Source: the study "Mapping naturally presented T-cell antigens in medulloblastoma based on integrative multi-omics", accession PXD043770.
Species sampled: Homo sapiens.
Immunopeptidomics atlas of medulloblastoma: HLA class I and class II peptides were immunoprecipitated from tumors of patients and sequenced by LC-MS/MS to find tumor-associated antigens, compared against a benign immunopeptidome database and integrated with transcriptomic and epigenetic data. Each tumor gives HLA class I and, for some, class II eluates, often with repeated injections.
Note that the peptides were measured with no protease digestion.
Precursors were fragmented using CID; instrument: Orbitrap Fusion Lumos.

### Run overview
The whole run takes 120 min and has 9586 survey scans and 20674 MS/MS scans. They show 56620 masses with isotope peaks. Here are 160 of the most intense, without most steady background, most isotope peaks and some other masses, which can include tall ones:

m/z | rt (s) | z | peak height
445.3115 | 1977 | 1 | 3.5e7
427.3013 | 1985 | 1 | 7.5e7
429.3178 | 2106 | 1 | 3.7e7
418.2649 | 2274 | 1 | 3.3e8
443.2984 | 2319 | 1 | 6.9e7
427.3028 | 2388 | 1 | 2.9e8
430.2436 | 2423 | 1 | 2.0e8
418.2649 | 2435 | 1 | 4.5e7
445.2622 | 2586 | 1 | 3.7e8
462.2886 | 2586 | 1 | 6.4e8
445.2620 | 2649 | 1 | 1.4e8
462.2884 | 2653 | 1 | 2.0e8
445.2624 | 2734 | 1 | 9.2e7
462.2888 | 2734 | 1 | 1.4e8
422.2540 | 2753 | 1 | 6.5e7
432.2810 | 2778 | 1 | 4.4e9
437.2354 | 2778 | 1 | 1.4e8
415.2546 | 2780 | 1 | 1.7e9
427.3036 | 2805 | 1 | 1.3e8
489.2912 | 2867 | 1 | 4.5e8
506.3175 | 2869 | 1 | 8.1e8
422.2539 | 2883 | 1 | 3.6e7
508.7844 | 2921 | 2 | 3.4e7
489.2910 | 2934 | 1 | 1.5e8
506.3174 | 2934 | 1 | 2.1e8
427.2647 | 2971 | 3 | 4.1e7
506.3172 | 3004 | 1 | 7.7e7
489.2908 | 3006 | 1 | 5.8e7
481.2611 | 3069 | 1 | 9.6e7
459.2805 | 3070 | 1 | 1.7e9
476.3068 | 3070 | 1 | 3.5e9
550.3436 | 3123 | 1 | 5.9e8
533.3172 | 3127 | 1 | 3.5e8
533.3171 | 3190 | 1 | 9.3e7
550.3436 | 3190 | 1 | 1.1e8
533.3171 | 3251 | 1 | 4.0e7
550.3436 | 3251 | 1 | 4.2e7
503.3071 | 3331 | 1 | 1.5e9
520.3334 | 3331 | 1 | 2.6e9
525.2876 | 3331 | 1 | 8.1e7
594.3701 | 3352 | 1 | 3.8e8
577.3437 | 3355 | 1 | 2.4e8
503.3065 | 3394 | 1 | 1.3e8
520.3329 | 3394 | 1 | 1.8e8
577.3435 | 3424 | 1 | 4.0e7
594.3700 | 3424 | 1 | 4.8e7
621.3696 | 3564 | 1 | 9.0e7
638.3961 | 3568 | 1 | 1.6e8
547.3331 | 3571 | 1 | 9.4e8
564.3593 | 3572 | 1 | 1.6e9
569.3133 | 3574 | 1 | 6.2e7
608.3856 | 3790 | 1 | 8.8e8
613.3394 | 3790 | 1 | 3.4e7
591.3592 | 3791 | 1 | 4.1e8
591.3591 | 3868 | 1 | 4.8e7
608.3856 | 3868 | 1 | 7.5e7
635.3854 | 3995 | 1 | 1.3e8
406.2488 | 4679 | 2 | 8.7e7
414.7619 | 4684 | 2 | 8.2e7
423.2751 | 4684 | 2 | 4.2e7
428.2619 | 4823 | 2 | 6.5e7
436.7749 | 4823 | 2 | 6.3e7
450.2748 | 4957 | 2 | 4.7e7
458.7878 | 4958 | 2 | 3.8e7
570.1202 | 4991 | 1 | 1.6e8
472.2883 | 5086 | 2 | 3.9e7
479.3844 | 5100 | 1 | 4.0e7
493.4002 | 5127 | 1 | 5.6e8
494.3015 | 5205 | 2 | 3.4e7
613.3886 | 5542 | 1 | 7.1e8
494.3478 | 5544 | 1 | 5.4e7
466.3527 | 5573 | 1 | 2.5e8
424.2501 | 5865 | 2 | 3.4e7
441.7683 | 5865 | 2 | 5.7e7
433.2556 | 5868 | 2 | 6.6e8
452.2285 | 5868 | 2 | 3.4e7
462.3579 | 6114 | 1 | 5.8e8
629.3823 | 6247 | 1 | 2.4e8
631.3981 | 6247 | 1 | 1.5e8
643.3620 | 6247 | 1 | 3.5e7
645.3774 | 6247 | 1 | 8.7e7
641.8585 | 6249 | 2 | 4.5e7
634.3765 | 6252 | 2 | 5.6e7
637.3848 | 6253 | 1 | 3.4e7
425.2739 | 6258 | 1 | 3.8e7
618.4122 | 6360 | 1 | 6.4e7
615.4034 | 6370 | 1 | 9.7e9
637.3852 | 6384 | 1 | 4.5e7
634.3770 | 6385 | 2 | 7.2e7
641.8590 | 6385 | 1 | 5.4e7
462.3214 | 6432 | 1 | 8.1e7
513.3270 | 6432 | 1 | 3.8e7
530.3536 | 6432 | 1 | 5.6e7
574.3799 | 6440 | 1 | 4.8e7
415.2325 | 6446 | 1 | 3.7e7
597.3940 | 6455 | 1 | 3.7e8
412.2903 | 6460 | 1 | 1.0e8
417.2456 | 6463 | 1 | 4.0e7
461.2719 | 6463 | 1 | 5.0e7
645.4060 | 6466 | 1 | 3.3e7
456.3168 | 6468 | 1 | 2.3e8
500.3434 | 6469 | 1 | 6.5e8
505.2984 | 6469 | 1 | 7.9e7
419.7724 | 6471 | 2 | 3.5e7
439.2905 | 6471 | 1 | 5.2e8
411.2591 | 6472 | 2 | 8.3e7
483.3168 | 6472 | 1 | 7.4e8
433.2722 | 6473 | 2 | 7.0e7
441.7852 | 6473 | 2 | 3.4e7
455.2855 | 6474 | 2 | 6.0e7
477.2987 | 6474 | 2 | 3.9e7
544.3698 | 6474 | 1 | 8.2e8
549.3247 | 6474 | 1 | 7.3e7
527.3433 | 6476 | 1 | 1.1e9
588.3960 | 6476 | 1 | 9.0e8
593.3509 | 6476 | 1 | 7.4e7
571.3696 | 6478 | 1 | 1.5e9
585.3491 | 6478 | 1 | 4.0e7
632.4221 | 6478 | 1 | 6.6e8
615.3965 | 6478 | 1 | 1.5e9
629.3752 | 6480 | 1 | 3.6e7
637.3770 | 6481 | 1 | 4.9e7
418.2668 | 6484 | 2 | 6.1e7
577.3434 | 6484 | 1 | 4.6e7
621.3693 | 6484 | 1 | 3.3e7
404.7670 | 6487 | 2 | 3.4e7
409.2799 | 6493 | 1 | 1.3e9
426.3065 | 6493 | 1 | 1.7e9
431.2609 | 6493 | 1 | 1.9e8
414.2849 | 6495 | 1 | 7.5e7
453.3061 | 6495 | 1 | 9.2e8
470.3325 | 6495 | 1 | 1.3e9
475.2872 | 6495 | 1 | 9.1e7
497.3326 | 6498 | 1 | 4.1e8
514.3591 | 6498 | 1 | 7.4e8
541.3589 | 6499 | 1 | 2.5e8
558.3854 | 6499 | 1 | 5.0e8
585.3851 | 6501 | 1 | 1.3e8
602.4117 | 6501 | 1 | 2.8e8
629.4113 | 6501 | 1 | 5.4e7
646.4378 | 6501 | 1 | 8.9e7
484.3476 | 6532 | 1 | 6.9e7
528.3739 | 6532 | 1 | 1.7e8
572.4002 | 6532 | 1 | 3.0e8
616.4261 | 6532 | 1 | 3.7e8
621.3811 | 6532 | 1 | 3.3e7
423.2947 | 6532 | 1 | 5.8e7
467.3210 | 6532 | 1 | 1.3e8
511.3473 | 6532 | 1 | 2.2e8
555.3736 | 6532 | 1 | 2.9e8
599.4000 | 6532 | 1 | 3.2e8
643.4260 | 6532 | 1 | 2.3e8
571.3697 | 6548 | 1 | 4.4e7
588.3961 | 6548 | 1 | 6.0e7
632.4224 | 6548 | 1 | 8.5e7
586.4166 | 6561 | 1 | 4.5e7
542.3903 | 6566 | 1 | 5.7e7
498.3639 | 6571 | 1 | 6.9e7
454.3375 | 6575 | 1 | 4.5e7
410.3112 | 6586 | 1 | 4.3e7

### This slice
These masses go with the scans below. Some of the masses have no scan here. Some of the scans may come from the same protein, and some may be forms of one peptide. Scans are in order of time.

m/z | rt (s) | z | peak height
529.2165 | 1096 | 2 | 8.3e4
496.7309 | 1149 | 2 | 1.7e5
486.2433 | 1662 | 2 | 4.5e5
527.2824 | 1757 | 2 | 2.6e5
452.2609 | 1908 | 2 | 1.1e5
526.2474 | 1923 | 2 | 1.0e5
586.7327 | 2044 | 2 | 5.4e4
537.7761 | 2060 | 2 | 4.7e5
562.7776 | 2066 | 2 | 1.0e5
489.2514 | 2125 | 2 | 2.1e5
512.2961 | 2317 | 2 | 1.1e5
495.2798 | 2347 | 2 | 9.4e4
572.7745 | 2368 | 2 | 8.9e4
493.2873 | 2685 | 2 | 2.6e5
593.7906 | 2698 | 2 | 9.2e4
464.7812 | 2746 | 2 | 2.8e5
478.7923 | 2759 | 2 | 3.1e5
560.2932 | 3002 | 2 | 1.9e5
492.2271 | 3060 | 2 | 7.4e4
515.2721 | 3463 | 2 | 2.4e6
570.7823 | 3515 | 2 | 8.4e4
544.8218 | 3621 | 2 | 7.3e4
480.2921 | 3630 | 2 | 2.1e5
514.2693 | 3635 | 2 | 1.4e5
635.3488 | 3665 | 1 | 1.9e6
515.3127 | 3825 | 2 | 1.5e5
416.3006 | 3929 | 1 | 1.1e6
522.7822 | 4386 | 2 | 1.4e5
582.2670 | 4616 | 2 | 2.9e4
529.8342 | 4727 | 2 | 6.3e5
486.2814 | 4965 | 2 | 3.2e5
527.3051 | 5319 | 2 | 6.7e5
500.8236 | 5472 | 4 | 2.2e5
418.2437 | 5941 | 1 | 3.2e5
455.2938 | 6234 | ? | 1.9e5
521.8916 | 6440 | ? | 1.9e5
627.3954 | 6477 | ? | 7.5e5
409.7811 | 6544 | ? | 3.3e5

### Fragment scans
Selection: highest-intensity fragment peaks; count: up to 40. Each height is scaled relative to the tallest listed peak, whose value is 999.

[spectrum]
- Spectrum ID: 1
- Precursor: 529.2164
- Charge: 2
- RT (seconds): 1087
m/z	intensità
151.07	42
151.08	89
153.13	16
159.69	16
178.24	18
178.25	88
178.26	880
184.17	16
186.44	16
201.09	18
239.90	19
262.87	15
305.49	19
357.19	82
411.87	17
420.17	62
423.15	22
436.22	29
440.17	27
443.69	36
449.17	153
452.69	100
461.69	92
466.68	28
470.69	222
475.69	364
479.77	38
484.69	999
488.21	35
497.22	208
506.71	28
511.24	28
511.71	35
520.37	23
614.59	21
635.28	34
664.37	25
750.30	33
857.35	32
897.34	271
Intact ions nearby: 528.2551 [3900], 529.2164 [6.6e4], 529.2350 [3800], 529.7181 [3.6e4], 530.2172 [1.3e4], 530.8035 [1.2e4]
Peak identities:
  423.15 y4
  857.35 y7 +RYD
  201.09 b2 +AE
  357.19 b3 +R
  635.28 b5 +YD
  750.30 b6 +D
  897.34 b7 +M(ox)
  449.17 b7++
  484.69 b8++ +A
  420.17 y7-H2O++
  440.17 b7-H2O++
  475.69 b8-H2O++
  497.22 precursor-CH4SO++
Rank 1: AERYDDM(ox)AA (confidence 99%)
From: 14-3-3 protein gamma (YWHAG, P61981) (or a close relative)

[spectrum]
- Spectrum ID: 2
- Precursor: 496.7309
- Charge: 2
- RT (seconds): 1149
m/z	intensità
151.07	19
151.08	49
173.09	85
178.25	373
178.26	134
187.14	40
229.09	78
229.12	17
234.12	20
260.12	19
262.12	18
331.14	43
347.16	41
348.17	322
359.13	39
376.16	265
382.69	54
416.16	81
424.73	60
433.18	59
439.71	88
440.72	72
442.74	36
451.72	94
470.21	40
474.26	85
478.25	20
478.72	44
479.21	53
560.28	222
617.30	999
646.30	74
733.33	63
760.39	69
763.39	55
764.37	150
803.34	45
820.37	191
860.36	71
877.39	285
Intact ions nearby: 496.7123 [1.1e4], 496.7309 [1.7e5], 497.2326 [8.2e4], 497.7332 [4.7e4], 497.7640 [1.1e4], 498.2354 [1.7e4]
Peak identities:
  173.09 y2 +GP
  260.12 y3 +S
  347.16 y4 +S
  560.28 y6 +GR
  617.30 y7 +G
  764.37 y8 +F
  382.69 y8++
  439.71 y9++ +N
  229.09 b3 +GGN
  376.16 b4 +F
  433.18 b5 +G
  646.30 b7 +GR
  733.33 b8 +S
  820.37 b9 +S
  877.39 b10 +G
  359.13 b4-NH3
  416.16 b5-NH3
  803.34 b9-NH3
  860.36 b10-NH3
  348.17 a4
  234.12 int. NF-CO
  262.12 int. NF
Rank 1: GGNFGGRSSGP (confidence 99%)
From: Heterogeneous nuclear ribonucleoprotein A1 (HNRNPA1, P09651) (or a close relative)

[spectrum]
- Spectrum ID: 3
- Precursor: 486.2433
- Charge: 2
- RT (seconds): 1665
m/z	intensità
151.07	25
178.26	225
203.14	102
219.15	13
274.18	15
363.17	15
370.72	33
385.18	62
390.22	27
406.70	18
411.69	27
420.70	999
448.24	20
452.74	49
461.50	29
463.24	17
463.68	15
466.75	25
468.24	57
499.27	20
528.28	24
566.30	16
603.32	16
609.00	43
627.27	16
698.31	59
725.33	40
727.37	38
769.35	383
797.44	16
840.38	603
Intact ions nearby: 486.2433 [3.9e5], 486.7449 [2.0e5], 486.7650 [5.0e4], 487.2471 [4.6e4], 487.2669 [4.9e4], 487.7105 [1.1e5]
Peak identities:
  203.14 y2 +AL
  274.18 y3 +A
  627.27 b5
  698.31 b6 +A
  769.35 b7 +A
  385.18 b7++
  840.38 b8 +A
  420.70 b8++
  411.69 b8-H2O++
Rank 1: RPEEDAAAL (confidence 99%)
From: Caveolae-associated protein 1 (CAVIN1, Q6NZI2)

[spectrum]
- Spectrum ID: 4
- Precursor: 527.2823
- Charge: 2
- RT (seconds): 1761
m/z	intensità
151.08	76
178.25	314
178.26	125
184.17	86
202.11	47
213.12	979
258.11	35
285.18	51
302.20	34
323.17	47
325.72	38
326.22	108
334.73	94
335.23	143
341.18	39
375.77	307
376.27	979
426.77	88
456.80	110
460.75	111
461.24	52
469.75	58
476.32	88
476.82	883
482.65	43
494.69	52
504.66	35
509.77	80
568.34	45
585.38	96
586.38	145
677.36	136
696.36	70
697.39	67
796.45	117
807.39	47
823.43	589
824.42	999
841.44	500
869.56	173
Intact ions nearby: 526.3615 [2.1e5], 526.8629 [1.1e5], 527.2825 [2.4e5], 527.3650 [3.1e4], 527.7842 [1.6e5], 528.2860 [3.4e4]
Peak identities:
  213.12 y2 +PP
  341.18 y3 +Q
  568.34 y5 +KV
  697.39 y6 +E
  796.45 y7 +V
  258.11 b2 +QE
  841.44 b7
  469.75 b8++ +P
  323.17 y3-H2O
  696.36 b6-NH3
  823.43 b7-H2O
  824.42 b7-NH3
  460.75 b8-H2O++
  461.24 b8-NH3++
Rank 1: QEVEKVQPP (confidence 99%)
From: NudC domain-containing protein 3 (NUDCD3, Q8IVD9)

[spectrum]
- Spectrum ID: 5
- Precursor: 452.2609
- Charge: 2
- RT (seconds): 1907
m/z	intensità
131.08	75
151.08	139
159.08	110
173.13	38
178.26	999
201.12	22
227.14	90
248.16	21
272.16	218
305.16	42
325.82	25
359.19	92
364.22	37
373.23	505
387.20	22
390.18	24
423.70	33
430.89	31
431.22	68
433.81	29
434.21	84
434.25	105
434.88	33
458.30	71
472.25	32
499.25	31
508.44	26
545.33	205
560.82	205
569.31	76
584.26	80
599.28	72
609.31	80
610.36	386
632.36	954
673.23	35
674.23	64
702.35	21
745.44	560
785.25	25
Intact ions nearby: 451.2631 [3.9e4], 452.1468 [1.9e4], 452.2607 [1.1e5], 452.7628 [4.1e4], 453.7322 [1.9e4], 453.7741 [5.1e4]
Peak identities:
  248.16 y2 +TK
  458.30 y4 +PL
  545.33 y5 +S
  632.36 y6 +S
  745.44 y7 +I
  373.23 y7++
  159.08 b2 +SA
  272.16 b3 +I
  359.19 b4 +S
  364.22 y7-H2O++
  131.08 a2
  173.13 int. IS-CO
  201.12 int. IS
Rank 1: SAISSPLTK (confidence 99%)
From: A-kinase anchor protein 13 (AKAP13, Q12802)

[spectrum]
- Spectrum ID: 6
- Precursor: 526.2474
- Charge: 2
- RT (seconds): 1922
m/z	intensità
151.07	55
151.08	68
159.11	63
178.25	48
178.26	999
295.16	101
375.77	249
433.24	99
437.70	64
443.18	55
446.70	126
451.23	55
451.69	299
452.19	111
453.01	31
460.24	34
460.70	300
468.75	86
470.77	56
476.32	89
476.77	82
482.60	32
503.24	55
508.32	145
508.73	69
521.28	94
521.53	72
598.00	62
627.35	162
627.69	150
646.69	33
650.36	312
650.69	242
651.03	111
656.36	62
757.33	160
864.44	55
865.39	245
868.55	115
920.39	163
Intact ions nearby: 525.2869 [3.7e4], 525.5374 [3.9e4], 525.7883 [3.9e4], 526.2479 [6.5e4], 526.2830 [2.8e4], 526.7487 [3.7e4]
Peak identities:
  295.16 y2 +YL
  865.39 y7
  757.33 b7
  920.39 b8 +Y
  460.70 b8++
  451.69 b8-H2O++
  452.19 b8-NH3++
  159.11 a2
Rank 1: SVAM(ox)HTNYL (confidence 90%)
From: Guanine nucleotide-binding protein subunit beta-5 (GNB5, O14775)

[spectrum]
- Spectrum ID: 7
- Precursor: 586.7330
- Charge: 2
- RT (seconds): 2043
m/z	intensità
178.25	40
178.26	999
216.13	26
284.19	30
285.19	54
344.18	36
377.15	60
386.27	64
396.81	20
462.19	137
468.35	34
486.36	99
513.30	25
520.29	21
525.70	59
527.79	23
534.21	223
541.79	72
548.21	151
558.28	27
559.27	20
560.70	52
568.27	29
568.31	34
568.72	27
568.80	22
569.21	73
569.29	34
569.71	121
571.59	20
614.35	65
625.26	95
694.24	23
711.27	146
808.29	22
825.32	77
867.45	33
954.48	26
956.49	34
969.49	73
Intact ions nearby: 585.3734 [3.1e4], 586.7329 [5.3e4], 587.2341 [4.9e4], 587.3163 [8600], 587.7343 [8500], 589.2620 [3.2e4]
Peak identities:
  462.19 y4
  625.26 y5 +Y
  377.15 b3 +NDF
  548.21 b5 +GN
  711.27 b6 +Y
  825.32 b7 +N
  694.24 b6-NH3
  808.29 b7-NH3
Rank 1: NDFGNYNNQS (confidence 90%)
From: Heterogeneous nuclear ribonucleoprotein A1 (HNRNPA1, P09651) (or a close relative)

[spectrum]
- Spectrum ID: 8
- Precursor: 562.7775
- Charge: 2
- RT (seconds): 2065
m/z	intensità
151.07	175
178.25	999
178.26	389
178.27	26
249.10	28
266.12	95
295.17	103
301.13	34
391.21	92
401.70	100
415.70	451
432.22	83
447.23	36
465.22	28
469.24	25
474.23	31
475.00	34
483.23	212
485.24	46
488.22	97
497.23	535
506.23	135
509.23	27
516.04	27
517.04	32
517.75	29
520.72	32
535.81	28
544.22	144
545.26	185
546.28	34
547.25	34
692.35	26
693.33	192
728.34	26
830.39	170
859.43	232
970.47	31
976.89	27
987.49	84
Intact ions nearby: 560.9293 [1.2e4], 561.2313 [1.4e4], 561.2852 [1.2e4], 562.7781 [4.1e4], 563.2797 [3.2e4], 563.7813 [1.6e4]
Peak identities:
  295.17 y2 +YL
  432.22 y3 +H
  547.25 y4 +D
  859.43 y7 +AQI
  987.49 y8 +Q
  266.12 b2 +HQ
  465.22 b4 +AQ
  693.33 b6 +ID
  830.39 b7 +H
  415.70 b7++
  497.23 b8++ +Y
  970.47 y8-NH3
  485.24 y8-H2O++
  249.10 b2-NH3
  488.22 b8-H2O++
  301.13 int. HY
Rank 1: HQAQIDHYL (confidence 99%)
From: Reticulon-4 (RTN4, Q9NQC3)

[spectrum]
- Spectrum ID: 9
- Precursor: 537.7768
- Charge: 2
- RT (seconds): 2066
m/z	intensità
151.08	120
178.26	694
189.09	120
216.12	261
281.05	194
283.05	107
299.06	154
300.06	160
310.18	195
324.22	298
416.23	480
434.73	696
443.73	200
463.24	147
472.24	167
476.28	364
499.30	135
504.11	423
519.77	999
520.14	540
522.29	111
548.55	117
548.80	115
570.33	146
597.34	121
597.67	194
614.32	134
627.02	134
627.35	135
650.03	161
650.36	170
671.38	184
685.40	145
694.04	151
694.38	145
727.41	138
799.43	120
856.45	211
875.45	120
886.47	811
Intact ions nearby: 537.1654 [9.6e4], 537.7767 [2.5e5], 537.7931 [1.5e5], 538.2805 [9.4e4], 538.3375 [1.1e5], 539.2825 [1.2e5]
Peak identities:
  310.18 y2 +YK
  570.33 y4 +FI
  671.38 y5 +T
  799.43 y6 +Q
  886.47 y7 +S
  443.73 y7++
  189.09 b2 +ST
  434.73 y7-H2O++
Rank 1: STSQTFIYK (confidence 99%)
From: Lysine-specific histone demethylase 1A (KDM1A, O60341)

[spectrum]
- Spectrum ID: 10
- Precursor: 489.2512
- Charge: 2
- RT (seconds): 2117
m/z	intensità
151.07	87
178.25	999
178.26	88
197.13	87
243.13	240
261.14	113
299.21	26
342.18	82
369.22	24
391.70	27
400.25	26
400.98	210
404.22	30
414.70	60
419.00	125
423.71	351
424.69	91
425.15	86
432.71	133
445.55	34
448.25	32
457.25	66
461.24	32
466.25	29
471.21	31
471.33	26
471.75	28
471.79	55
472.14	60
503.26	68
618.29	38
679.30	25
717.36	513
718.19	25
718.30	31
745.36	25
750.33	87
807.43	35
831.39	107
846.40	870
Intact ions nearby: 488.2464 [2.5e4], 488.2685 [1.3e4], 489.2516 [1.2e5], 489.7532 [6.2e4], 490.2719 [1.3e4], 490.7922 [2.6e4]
Peak identities:
  261.14 y2 +EL
  679.30 y6
  750.33 y7 +A
  299.21 b3 +KVA
  503.26 b5 +GM(ox)
  618.29 b6 +D
  717.36 b7 +V
  846.40 b8 +E
  423.71 b8++
  243.13 y2-H2O
  831.39 y8-H2O
  414.70 b8-H2O++
  457.25 precursor-CH4SO++
Rank 1: KVAGM(ox)DVEL (confidence 99%)
From: 14-3-3 protein epsilon (YWHAE, P62258)

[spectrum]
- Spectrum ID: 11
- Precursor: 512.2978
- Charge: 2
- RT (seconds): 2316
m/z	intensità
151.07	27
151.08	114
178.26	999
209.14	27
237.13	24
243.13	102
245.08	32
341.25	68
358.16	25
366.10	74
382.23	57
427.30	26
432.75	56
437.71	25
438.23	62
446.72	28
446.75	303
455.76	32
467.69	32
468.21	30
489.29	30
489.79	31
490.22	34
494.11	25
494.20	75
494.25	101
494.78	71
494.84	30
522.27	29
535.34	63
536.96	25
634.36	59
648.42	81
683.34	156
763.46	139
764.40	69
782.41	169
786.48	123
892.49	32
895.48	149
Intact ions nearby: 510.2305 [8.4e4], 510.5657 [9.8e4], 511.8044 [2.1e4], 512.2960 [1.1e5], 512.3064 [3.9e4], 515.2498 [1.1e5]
Peak identities:
  683.34 y6
  782.41 y7 +V
  895.48 y8 +I
  341.25 b3 +KIV
  535.34 b5 +GH
  648.42 b6 +L
  763.46 b7 +D
  382.23 b7++
  892.49 b8 +E
  446.75 b8++
  243.13 y2-H2O
  358.16 y3-H2O
  764.40 y7-H2O
  438.23 b8-NH3++
  245.08 int. DE
Rank 1: KIVGHLDEL (confidence 99%)
From: Fibrocystin-L (PKHD1L1, Q86WI1)

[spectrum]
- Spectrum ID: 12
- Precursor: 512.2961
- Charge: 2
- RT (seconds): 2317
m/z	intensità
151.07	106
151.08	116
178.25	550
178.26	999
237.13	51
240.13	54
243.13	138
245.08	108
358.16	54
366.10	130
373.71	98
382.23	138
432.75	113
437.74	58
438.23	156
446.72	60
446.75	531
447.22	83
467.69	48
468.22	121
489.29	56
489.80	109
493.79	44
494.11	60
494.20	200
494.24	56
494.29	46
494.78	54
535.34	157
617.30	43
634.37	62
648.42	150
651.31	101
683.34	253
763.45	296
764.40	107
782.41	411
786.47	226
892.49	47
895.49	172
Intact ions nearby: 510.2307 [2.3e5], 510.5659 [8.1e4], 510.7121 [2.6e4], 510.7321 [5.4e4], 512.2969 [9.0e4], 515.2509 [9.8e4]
Same precursor as scan 11 and at about the same time. Recurring here: scan 11's b6, b7, b7++, b8, b8++, y6, y7 and y8.
Peak identities:
  683.34 y6
  782.41 y7 +V
  895.49 y8 +I
  535.34 b5
  648.42 b6 +L
  763.45 b7 +D
  382.23 b7++
  892.49 b8 +E
  446.75 b8++
  243.13 y2-H2O
  358.16 y3-H2O
  764.40 y7-H2O
  373.71 b7-NH3++
  437.74 b8-H2O++
  438.23 b8-NH3++
  245.08 int. DE
Rank 1: KIVGHLDEL (confidence 99%)
From: Fibrocystin-L (PKHD1L1, Q86WI1)

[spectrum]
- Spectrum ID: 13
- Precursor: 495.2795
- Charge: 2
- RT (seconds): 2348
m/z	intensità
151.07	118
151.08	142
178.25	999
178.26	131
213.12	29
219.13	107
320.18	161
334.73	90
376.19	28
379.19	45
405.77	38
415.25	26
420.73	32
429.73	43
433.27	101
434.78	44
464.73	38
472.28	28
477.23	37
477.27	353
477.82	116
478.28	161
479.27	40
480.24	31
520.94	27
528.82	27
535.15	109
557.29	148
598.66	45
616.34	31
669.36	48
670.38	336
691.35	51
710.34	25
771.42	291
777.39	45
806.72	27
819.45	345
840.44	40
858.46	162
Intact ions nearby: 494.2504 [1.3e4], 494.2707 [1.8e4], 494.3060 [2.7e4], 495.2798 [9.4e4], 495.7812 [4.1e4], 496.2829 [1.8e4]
Peak identities:
  219.13 y2 +SI
  320.18 y3 +T
  433.27 y4 +I
  691.35 y6 +EE
  819.45 y7 +K
  557.29 b5
  670.38 b6 +I
  771.42 b7 +T
  858.46 b8 +S
  429.73 b8++
  415.25 y4-H2O
  840.44 b8-H2O
  420.73 b8-H2O++
Rank 1: AVKEEITSI (confidence 99%)
From: GPI inositol-deacylase (PGAP1, Q75T13)

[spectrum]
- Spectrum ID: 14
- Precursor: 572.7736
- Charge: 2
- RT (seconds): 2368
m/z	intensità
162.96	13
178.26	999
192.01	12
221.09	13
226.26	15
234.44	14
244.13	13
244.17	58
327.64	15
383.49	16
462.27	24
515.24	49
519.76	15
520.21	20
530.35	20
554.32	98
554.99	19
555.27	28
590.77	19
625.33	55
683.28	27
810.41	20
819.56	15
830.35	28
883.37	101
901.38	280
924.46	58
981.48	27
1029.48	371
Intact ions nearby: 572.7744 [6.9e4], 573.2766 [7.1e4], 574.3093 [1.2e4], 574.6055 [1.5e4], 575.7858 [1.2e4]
Peak identities:
  244.17 y2 +KP
  462.27 y4 +FA
  625.33 y5 +Y
  810.41 y7 +GQ
  924.46 y9 +GG
  981.48 y10 +G
  221.09 b2 +YG
  520.21 b6
  683.28 b7 +Y
  830.35 b8 +F
  901.38 b9 +A
  1029.48 b10 +K
  515.24 b10++
  883.37 b9-H2O
Rank 1: YGGGGQYFAKP (confidence 99%)
From: Heterogeneous nuclear ribonucleoprotein A1 (HNRNPA1, P09651) (or a close relative)

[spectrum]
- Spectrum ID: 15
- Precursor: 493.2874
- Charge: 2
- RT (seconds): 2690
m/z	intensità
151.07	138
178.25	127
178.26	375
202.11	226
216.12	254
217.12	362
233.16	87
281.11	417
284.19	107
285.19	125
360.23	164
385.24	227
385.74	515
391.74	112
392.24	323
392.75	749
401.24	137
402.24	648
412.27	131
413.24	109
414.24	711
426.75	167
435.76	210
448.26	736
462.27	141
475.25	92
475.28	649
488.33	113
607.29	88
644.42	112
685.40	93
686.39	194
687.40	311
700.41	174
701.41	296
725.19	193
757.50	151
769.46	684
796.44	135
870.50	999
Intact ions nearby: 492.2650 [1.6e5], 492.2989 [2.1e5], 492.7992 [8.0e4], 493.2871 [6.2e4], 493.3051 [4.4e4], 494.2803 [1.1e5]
Peak identities:
  217.12 y2 +TP
  769.46 b7
  385.24 b7++
  870.50 b8 +T
  435.76 b8++
  413.24 y4-H2O
  391.74 y7-NH3++
  426.75 b8-H2O++
Rank 1: GEIVRLTTP (confidence 40%)
From: Dipeptidyl peptidase 9 (DPP9, Q86TI2), if the peptide is right

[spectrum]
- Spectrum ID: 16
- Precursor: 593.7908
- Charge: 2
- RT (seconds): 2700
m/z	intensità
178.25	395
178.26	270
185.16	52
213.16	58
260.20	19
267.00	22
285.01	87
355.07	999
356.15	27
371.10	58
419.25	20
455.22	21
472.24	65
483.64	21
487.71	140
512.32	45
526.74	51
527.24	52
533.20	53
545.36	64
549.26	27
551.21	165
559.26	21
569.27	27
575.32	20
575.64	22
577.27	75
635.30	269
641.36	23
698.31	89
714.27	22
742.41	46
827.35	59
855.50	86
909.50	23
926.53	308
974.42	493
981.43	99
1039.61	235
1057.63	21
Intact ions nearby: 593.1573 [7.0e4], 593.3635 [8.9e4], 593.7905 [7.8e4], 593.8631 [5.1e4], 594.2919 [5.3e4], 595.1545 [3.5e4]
Peak identities:
  356.15 y3 +EHA
  455.22 y4 +V
  569.27 y5 +N
  698.31 y6 +E
  827.35 y7 +E
  974.42 y8 +F
  487.71 y8++
  213.16 b2 +VI
  549.26 b9++
  185.16 a2
Rank 1: VIFEENVEHA (confidence 99%)
From: General transcription factor 3C polypeptide 6 (GTF3C6, Q969F1)
Further peaks fit a co-eluting peptide: RIIEETLALK [z=2] - y2 260.20, b4 512.32, y5 545.36, b5 641.36, b6 742.41, b7 855.50, b8 926.53, b9 1039.61

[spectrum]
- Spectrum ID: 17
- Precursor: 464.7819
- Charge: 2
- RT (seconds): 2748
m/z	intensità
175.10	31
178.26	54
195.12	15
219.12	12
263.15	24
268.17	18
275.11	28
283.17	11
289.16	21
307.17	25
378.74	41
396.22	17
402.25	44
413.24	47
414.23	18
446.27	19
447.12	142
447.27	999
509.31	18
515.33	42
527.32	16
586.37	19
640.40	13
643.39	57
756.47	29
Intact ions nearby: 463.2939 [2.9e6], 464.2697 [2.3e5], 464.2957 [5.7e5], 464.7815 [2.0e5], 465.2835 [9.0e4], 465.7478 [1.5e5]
Peak identities:
  289.16 y2 +NR
  402.25 y3 +L
  515.33 y4 +I
  586.37 y5 +A
  643.39 y6 +G
  756.47 y7 +L
  378.74 y7++
  414.23 b5
  527.32 b6 +I
  640.40 b7 +L
  268.17 b3-H2O
  396.22 b5-H2O
  509.31 b6-H2O
Rank 1: ATLGAILNR (confidence 99%)
From: Hexokinase-1 (HK1, P19367)

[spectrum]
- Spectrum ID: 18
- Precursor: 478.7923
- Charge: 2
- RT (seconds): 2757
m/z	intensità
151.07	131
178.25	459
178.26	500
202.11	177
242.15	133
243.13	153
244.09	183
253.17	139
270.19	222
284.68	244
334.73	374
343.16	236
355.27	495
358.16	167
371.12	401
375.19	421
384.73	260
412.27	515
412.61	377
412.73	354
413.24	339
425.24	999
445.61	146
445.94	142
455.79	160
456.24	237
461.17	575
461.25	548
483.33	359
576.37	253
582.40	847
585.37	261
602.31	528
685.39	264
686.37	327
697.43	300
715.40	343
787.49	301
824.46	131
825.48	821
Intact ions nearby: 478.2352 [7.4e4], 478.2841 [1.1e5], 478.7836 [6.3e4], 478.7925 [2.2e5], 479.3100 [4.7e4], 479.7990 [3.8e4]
Peak identities:
  375.19 y3 +DQI
  602.31 y6 +GAV
  715.40 y7 +I
  355.27 b3 +KII
  483.33 b5 +GA
  582.40 b6 +V
  697.43 b7 +D
  825.48 b8 +Q
  413.24 b8++
  242.15 y2-H2O
  243.13 y2-NH3
  358.16 y3-NH3
  456.24 y4-H2O
  343.16 int. VDQ
Rank 1: KIIGAVDQI (confidence 99%)
From: Caveolae-associated protein 1 (CAVIN1, Q6NZI2)

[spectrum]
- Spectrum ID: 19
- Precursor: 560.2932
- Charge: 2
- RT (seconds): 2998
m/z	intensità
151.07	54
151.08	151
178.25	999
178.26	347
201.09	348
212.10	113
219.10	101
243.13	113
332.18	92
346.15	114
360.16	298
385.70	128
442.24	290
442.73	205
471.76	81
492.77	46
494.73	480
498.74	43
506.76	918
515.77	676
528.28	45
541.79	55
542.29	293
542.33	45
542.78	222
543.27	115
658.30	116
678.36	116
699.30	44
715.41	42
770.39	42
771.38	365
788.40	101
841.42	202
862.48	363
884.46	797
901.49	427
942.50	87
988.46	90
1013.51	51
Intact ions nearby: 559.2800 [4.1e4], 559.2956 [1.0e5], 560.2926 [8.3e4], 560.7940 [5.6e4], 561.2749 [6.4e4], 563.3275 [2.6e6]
Peak identities:
  219.10 y2 +EA
  332.18 y3 +L
  715.41 y6 +NRL
  862.48 y7 +F
  788.40 b6
  901.49 b7 +L
  515.77 b8++ +E
  201.09 y2-H2O
  658.30 b5-NH3
  770.39 b6-H2O
  771.38 b6-NH3
  385.70 b6-H2O++
  884.46 b7-NH3
  442.24 b7-H2O++
  442.73 b7-NH3++
  1013.51 b8-NH3
  506.76 b8-H2O++
  243.13 int. LE
Rank 1: QEFNRLLEA (confidence 90%)
From: Lysine-specific histone demethylase 1A (KDM1A, O60341)

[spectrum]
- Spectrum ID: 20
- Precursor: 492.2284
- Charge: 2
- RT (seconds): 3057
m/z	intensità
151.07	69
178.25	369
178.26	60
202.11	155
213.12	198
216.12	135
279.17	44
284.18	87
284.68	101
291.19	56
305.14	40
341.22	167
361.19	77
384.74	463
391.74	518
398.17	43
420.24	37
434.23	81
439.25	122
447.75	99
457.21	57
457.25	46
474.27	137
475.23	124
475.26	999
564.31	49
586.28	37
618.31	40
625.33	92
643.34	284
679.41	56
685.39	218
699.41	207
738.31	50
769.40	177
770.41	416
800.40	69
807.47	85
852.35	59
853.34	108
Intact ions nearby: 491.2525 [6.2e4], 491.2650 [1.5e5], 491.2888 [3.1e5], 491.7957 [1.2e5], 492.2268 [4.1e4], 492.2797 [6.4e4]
Peak identities:
  586.28 y6
  398.17 b3 +YAY
  738.31 b7
  852.35 b8 +N
Rank 1: YAYGGPENL (confidence 90%)
From: Fibrocystin-L (PKHD1L1, Q86WI1)

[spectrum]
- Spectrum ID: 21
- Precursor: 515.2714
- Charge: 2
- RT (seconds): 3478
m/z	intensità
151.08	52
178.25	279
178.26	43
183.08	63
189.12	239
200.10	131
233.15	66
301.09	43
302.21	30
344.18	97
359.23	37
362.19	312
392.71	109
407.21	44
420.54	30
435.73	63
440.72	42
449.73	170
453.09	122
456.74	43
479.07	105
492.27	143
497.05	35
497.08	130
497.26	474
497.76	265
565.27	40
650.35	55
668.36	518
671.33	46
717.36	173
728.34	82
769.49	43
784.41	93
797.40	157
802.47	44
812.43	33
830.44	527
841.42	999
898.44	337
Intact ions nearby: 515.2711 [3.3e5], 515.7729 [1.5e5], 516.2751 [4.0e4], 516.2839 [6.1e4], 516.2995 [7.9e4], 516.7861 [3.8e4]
Peak identities:
  189.12 y2 +GL
  302.21 y3 +L
  717.36 y6 +DHY
  830.44 y7 +I
  200.10 b2 +AQ
  565.27 b5 +IDH
  728.34 b6 +Y
  841.42 b7 +L
  898.44 b8 +G
  449.73 b8++
  812.43 y7-H2O
  183.08 b2-NH3
  440.72 b8-H2O++
Rank 1: AQIDHYLGL (confidence 99%)
From: Reticulon-4 (RTN4, Q9NQC3)

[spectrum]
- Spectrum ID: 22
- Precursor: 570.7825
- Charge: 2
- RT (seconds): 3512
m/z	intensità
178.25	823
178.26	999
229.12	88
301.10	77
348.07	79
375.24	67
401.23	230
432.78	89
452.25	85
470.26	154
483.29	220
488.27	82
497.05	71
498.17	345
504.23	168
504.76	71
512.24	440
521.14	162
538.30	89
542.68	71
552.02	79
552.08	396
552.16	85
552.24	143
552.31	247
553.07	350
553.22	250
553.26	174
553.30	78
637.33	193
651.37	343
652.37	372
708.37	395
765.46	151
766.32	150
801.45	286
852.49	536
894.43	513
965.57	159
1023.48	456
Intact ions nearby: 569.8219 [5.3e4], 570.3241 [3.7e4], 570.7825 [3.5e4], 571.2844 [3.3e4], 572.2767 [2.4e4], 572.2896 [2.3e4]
Peak identities:
  504.23 y5
  766.32 y7 +DF
  375.24 b3 +KVF
  637.33 b5 +DF
  708.37 b6 +A
  894.43 b8 +GE
  1023.48 b9 +E
  512.24 b9++
  229.12 y2-H2O
Rank 1: KVFDFAGEEV (confidence 99%)
From: Craniofacial development protein 1 (CFDP1, Q9UEE9)

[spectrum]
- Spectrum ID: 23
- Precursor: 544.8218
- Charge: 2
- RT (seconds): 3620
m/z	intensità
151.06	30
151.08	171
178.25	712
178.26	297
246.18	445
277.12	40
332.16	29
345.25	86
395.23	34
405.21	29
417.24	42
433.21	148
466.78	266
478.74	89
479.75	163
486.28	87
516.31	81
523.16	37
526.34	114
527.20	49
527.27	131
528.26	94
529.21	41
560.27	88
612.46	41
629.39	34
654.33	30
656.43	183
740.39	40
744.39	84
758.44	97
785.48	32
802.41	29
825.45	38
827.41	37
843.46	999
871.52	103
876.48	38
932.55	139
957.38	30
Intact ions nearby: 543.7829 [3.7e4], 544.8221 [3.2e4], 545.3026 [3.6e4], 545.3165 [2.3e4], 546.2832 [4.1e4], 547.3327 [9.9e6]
Peak identities:
  246.18 y2 +KV
  345.25 y3 +V
  656.43 y6 +PTI
  785.48 y7 +E
  932.55 y8 +F
  466.78 y8++
  516.31 y9++ +V
  433.21 b4
  744.39 b7 +PTI
  843.46 b8 +V
  486.28 b9++ +K
  825.45 b8-H2O
  405.21 a4
  277.12 int. FE
Rank 1: GVFEPTIVKV (confidence 99%)
From: T-complex protein 1 subunit alpha (TCP1, P17987)

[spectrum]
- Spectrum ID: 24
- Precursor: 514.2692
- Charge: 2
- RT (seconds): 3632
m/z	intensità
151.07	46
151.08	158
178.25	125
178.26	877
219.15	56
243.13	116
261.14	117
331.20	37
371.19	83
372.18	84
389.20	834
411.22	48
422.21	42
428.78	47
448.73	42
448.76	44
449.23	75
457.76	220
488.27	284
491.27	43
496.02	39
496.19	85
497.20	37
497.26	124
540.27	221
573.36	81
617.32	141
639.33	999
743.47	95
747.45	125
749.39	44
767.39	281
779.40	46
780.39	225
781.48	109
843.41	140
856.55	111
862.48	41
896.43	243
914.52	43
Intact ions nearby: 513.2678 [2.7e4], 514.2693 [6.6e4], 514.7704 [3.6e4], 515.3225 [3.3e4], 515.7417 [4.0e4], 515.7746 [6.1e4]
Peak identities:
  261.14 y2 +EL
  389.20 y3 +Q
  488.27 y4 +V
  617.32 y5 +E
  843.41 y7 +PE
  411.22 b4
  540.27 b5 +E
  639.33 b6 +V
  767.39 b7 +Q
  896.43 b8 +E
  243.13 y2-H2O
  371.19 y3-H2O
  372.18 y3-NH3
  749.39 b7-H2O
Rank 1: ALPEEVQEL (confidence 99%)
From: ATPase family AAA domain-containing protein 2 (ATAD2, Q6PL18)

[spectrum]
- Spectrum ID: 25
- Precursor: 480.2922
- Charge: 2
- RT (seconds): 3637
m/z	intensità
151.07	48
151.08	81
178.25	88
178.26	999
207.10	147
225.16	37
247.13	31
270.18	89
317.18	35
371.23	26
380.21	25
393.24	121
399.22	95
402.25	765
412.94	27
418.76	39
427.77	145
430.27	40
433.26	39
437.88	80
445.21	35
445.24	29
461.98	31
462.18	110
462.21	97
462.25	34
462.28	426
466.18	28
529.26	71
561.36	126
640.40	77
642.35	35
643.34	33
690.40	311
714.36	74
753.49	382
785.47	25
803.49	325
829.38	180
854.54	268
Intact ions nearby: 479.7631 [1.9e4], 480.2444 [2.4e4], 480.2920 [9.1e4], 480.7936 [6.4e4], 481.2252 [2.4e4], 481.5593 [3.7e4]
Peak identities:
  207.10 y2 +TS
  433.26 y4 +LL
  561.36 y5 +K
  690.40 y6 +E
  803.49 y7 +I
  402.25 y7++
  270.18 b3 +GVI
  399.22 b4 +E
  640.40 b6 +KL
  753.49 b7 +L
  854.54 b8 +T
  427.77 b8++
  785.47 y7-H2O
  393.24 y7-H2O++
  418.76 b8-H2O++
  371.23 a4
Rank 1: GVIEKLLTS (confidence 99%)
From: Cold shock domain-containing protein E1 (CSDE1, O75534)

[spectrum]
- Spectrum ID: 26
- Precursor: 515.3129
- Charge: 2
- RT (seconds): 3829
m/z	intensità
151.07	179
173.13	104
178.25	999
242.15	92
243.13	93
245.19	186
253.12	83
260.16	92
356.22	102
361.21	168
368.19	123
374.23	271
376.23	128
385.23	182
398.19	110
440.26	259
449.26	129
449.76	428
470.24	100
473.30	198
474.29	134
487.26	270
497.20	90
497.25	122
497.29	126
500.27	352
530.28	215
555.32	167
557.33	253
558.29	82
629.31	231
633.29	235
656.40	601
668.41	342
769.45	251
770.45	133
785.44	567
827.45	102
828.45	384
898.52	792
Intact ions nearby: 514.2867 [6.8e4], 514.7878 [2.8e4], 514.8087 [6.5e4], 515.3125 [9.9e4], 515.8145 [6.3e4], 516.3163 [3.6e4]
Peak identities:
  245.19 y2 +LL
  374.23 y3 +E
  473.30 y4 +V
  557.33 b5
  656.40 b6 +V
  785.44 b7 +E
  898.52 b8 +L
  449.76 b8++
  356.22 y3-H2O
Rank 1: KISEVVELL (confidence 99%)
From: DNA mismatch repair protein Msh6 (MSH6, P52701)

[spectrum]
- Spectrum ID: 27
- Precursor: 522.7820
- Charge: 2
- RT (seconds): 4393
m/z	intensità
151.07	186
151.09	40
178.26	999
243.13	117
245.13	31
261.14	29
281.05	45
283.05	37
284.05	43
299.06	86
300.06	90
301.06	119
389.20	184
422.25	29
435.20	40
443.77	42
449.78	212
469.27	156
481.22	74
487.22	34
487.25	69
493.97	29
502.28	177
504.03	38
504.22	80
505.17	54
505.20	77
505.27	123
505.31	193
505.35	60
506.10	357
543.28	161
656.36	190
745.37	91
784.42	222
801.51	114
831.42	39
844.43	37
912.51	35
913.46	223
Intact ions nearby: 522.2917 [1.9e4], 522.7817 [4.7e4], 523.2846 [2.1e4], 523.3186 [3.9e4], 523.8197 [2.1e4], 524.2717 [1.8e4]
Peak identities:
  261.14 y2 +EL
  389.20 y3 +Q
  502.28 y4 +I
  745.37 y6 +DQ
  844.43 y7 +V
  543.28 b5
  656.36 b6 +I
  784.42 b7 +Q
  913.46 b8 +E
  243.13 y2-H2O
Rank 1: SLVDQIQEL (confidence 99%)
From: Charged multivesicular body protein 7 (CHMP7, Q8WUX9)

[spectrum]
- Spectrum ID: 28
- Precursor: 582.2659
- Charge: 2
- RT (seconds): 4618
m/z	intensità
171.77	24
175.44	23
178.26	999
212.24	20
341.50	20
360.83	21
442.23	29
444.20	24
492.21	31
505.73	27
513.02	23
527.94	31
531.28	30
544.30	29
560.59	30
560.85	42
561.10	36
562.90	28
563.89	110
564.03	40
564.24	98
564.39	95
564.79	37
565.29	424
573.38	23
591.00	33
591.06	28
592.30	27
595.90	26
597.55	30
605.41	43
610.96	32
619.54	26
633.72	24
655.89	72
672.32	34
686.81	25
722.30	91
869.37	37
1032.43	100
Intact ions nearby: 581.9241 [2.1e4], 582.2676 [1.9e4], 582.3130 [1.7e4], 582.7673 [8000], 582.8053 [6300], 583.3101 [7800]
Peak identities:
  442.23 y3 +FYI
  672.32 y5 +TE
  492.21 b4
  722.30 b6 +TE
  869.37 b7 +F
  1032.43 b8 +Y
Rank 1: SQFETEFYI (confidence 90%)
From: Vacuolar protein sorting-associated protein 41 homolog (VPS41, P49754)

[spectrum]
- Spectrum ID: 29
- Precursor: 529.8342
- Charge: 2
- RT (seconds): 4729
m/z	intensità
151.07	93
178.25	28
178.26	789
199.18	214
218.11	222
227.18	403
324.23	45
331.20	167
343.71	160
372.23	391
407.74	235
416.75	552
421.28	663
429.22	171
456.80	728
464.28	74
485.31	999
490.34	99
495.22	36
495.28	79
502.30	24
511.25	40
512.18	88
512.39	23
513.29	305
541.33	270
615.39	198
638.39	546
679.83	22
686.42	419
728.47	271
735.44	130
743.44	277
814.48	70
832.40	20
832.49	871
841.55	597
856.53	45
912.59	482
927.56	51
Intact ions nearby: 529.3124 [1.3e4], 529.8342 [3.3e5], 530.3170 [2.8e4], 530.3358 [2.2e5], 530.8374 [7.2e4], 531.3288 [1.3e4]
Peak identities:
  218.11 y3 +AGA
  331.20 y4 +L
  541.33 y6 +PL
  638.39 y7 +P
  735.44 y8 +P
  832.49 y9 +P
  227.18 b2 +LL
  324.23 b3 +P
  421.28 b4 +P
  615.39 b6 +PP
  728.47 b7 +L
  841.55 b8 +L
  912.59 b9 +A
  199.18 a2
  502.30 int. PPPPL
Rank 1: LLPPPPLLAGA (confidence 99%)
From: Astrotactin-2 (ASTN2, O75129)

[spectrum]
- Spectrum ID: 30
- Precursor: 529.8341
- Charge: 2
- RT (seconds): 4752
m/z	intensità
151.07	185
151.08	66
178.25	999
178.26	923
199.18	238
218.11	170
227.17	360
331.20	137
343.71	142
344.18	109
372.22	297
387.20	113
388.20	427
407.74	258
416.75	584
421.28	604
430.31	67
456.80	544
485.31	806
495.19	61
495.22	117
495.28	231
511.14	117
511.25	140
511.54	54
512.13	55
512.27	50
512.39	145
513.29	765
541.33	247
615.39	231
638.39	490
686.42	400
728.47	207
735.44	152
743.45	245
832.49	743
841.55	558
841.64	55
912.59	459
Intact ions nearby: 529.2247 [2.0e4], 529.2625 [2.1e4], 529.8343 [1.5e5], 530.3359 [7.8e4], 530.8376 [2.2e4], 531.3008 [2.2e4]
Same precursor as scan 29 and at about the same time. The peaks in common include scan 29's b8, b9, y3, y4, y6, y7, y8 and y9.
Peak identities:
  218.11 y3 +AGA
  331.20 y4 +L
  541.33 y6 +PL
  638.39 y7 +P
  735.44 y8 +P
  832.49 y9 +P
  227.17 b2 +LL
  421.28 b4 +PP
  615.39 b6 +PP
  728.47 b7 +L
  841.55 b8 +L
  912.59 b9 +A
  199.18 a2
Rank 1: LLPPPPLLAGA (confidence 99%)
From: Astrotactin-2 (ASTN2, O75129)

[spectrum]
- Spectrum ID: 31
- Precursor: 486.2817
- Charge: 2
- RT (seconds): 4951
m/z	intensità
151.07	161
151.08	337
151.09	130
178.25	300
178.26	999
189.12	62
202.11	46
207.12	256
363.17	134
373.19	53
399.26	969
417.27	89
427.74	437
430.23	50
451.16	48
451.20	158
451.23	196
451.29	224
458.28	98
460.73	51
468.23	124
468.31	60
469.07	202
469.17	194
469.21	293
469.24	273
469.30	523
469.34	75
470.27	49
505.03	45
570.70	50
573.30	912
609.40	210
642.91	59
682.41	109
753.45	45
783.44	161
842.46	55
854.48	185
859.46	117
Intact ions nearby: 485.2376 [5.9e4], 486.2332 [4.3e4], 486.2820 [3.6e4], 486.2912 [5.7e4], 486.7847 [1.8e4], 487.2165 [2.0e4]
Peak identities:
  189.12 y2 +AV
  399.26 y4 +PL
  609.40 y6 +PL
  363.17 b3 +SQF
  573.30 b5 +PL
  783.44 b7 +PL
  854.48 b8 +A
  373.19 int. QFP
Rank 1: SQFPLPLAV (confidence 99%)
From: GPI inositol-deacylase (PGAP1, Q75T13)

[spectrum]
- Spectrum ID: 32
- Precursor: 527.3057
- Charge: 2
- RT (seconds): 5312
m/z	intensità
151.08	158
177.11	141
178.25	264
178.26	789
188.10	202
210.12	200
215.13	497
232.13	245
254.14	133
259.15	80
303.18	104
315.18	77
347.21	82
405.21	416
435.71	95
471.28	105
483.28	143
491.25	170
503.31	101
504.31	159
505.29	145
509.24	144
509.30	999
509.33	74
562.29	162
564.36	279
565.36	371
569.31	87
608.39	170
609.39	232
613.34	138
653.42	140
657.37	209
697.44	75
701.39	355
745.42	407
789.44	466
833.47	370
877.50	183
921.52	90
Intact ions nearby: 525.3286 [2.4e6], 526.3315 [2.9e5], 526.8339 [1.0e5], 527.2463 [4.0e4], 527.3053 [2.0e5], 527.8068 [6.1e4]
Peak identities: none made
Rank 1: unassigned

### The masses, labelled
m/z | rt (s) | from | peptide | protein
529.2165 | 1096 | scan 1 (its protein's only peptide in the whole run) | AERYDDM(ox)AA | YWHAG (or a close relative) (rests on one peptide)
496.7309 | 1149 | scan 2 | GGNFGGRSSGP | HNRNPA1 (or a close relative)
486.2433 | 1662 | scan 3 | RPEEDAAAL | CAVIN1
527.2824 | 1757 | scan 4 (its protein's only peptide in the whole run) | QEVEKVQPP | NUDCD3 (rests on one peptide)
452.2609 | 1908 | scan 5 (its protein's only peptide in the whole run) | SAISSPLTK | AKAP13 (rests on one peptide)
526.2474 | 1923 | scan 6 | SVAM(ox)HTNYL | GNB5
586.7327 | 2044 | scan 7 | NDFGNYNNQS | HNRNPA1 (or a close relative)
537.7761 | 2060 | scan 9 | STSQTFIYK | KDM1A
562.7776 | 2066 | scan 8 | HQAQIDHYL | RTN4
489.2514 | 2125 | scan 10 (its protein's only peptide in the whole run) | KVAGM(ox)DVEL | YWHAE (rests on one peptide)
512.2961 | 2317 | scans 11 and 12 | KIVGHLDEL | PKHD1L1
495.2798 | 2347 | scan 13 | AVKEEITSI | PGAP1
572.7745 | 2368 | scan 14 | YGGGGQYFAKP | HNRNPA1 (or a close relative)
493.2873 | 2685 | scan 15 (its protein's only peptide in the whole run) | GEIVRLTTP (only a guess) | DPP9, if the peptide is right (rests on one peptide)
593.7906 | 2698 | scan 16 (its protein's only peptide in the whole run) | VIFEENVEHA | GTF3C6 (rests on one peptide)
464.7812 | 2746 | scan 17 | ATLGAILNR | HK1
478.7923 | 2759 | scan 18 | KIIGAVDQI | CAVIN1
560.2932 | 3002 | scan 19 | QEFNRLLEA | KDM1A
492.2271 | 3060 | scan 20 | YAYGGPENL | PKHD1L1
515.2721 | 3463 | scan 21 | AQIDHYLGL | RTN4
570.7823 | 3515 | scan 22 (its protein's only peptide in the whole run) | KVFDFAGEEV | CFDP1 (rests on one peptide)
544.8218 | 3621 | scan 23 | GVFEPTIVKV | TCP1
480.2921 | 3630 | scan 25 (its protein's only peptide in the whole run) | GVIEKLLTS | CSDE1 (rests on one peptide)
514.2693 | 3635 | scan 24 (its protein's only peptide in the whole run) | ALPEEVQEL | ATAD2 (rests on one peptide)
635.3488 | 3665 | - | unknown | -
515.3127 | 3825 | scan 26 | KISEVVELL | MSH6
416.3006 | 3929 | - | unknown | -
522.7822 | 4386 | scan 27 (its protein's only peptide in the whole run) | SLVDQIQEL | CHMP7 (rests on one peptide)
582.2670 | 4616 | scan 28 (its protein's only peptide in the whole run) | SQFETEFYI | VPS41 (rests on one peptide)
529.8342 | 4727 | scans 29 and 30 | LLPPPPLLAGA | ASTN2
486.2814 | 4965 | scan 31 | SQFPLPLAV | PGAP1
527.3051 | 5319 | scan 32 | unknown | -
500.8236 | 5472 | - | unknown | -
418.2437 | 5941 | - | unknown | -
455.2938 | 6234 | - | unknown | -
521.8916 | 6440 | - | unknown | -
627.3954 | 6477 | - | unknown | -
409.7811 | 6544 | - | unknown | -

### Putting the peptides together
- Scans 2, 7 and 14: 3 peptides of Heterogeneous nuclear ribonucleoprotein A1 (HNRNPA1, P09651). These scans cover residues 313-322 and 330-351 of its 372 residues. Each could also come from a close relative.
- Scans 3 and 18: 2 peptides of Caveolae-associated protein 1 (CAVIN1, Q6NZI2). These scans cover residues 60-68 and 191-199 of its 390 residues.
- Scans 8 and 21: 2 peptides of Reticulon-4 (RTN4, Q9NQC3). These scans cover residues 1158-1168 of its 1192 residues.
- Scans 9 and 19: 2 peptides of Lysine-specific histone demethylase 1A (KDM1A, O60341). These scans cover residues 380-388 and 609-617 of its 852 residues.
- Scans 11, 12 and 20: 2 peptides of Fibrocystin-L (PKHD1L1, Q86WI1). These scans cover residues 1519-1527 and 2708-2716 of its 4243 residues.
- Scans 13 and 31: 2 peptides of GPI inositol-deacylase (PGAP1, Q75T13). These scans cover residues 515-523 and 884-892 of its 922 residues.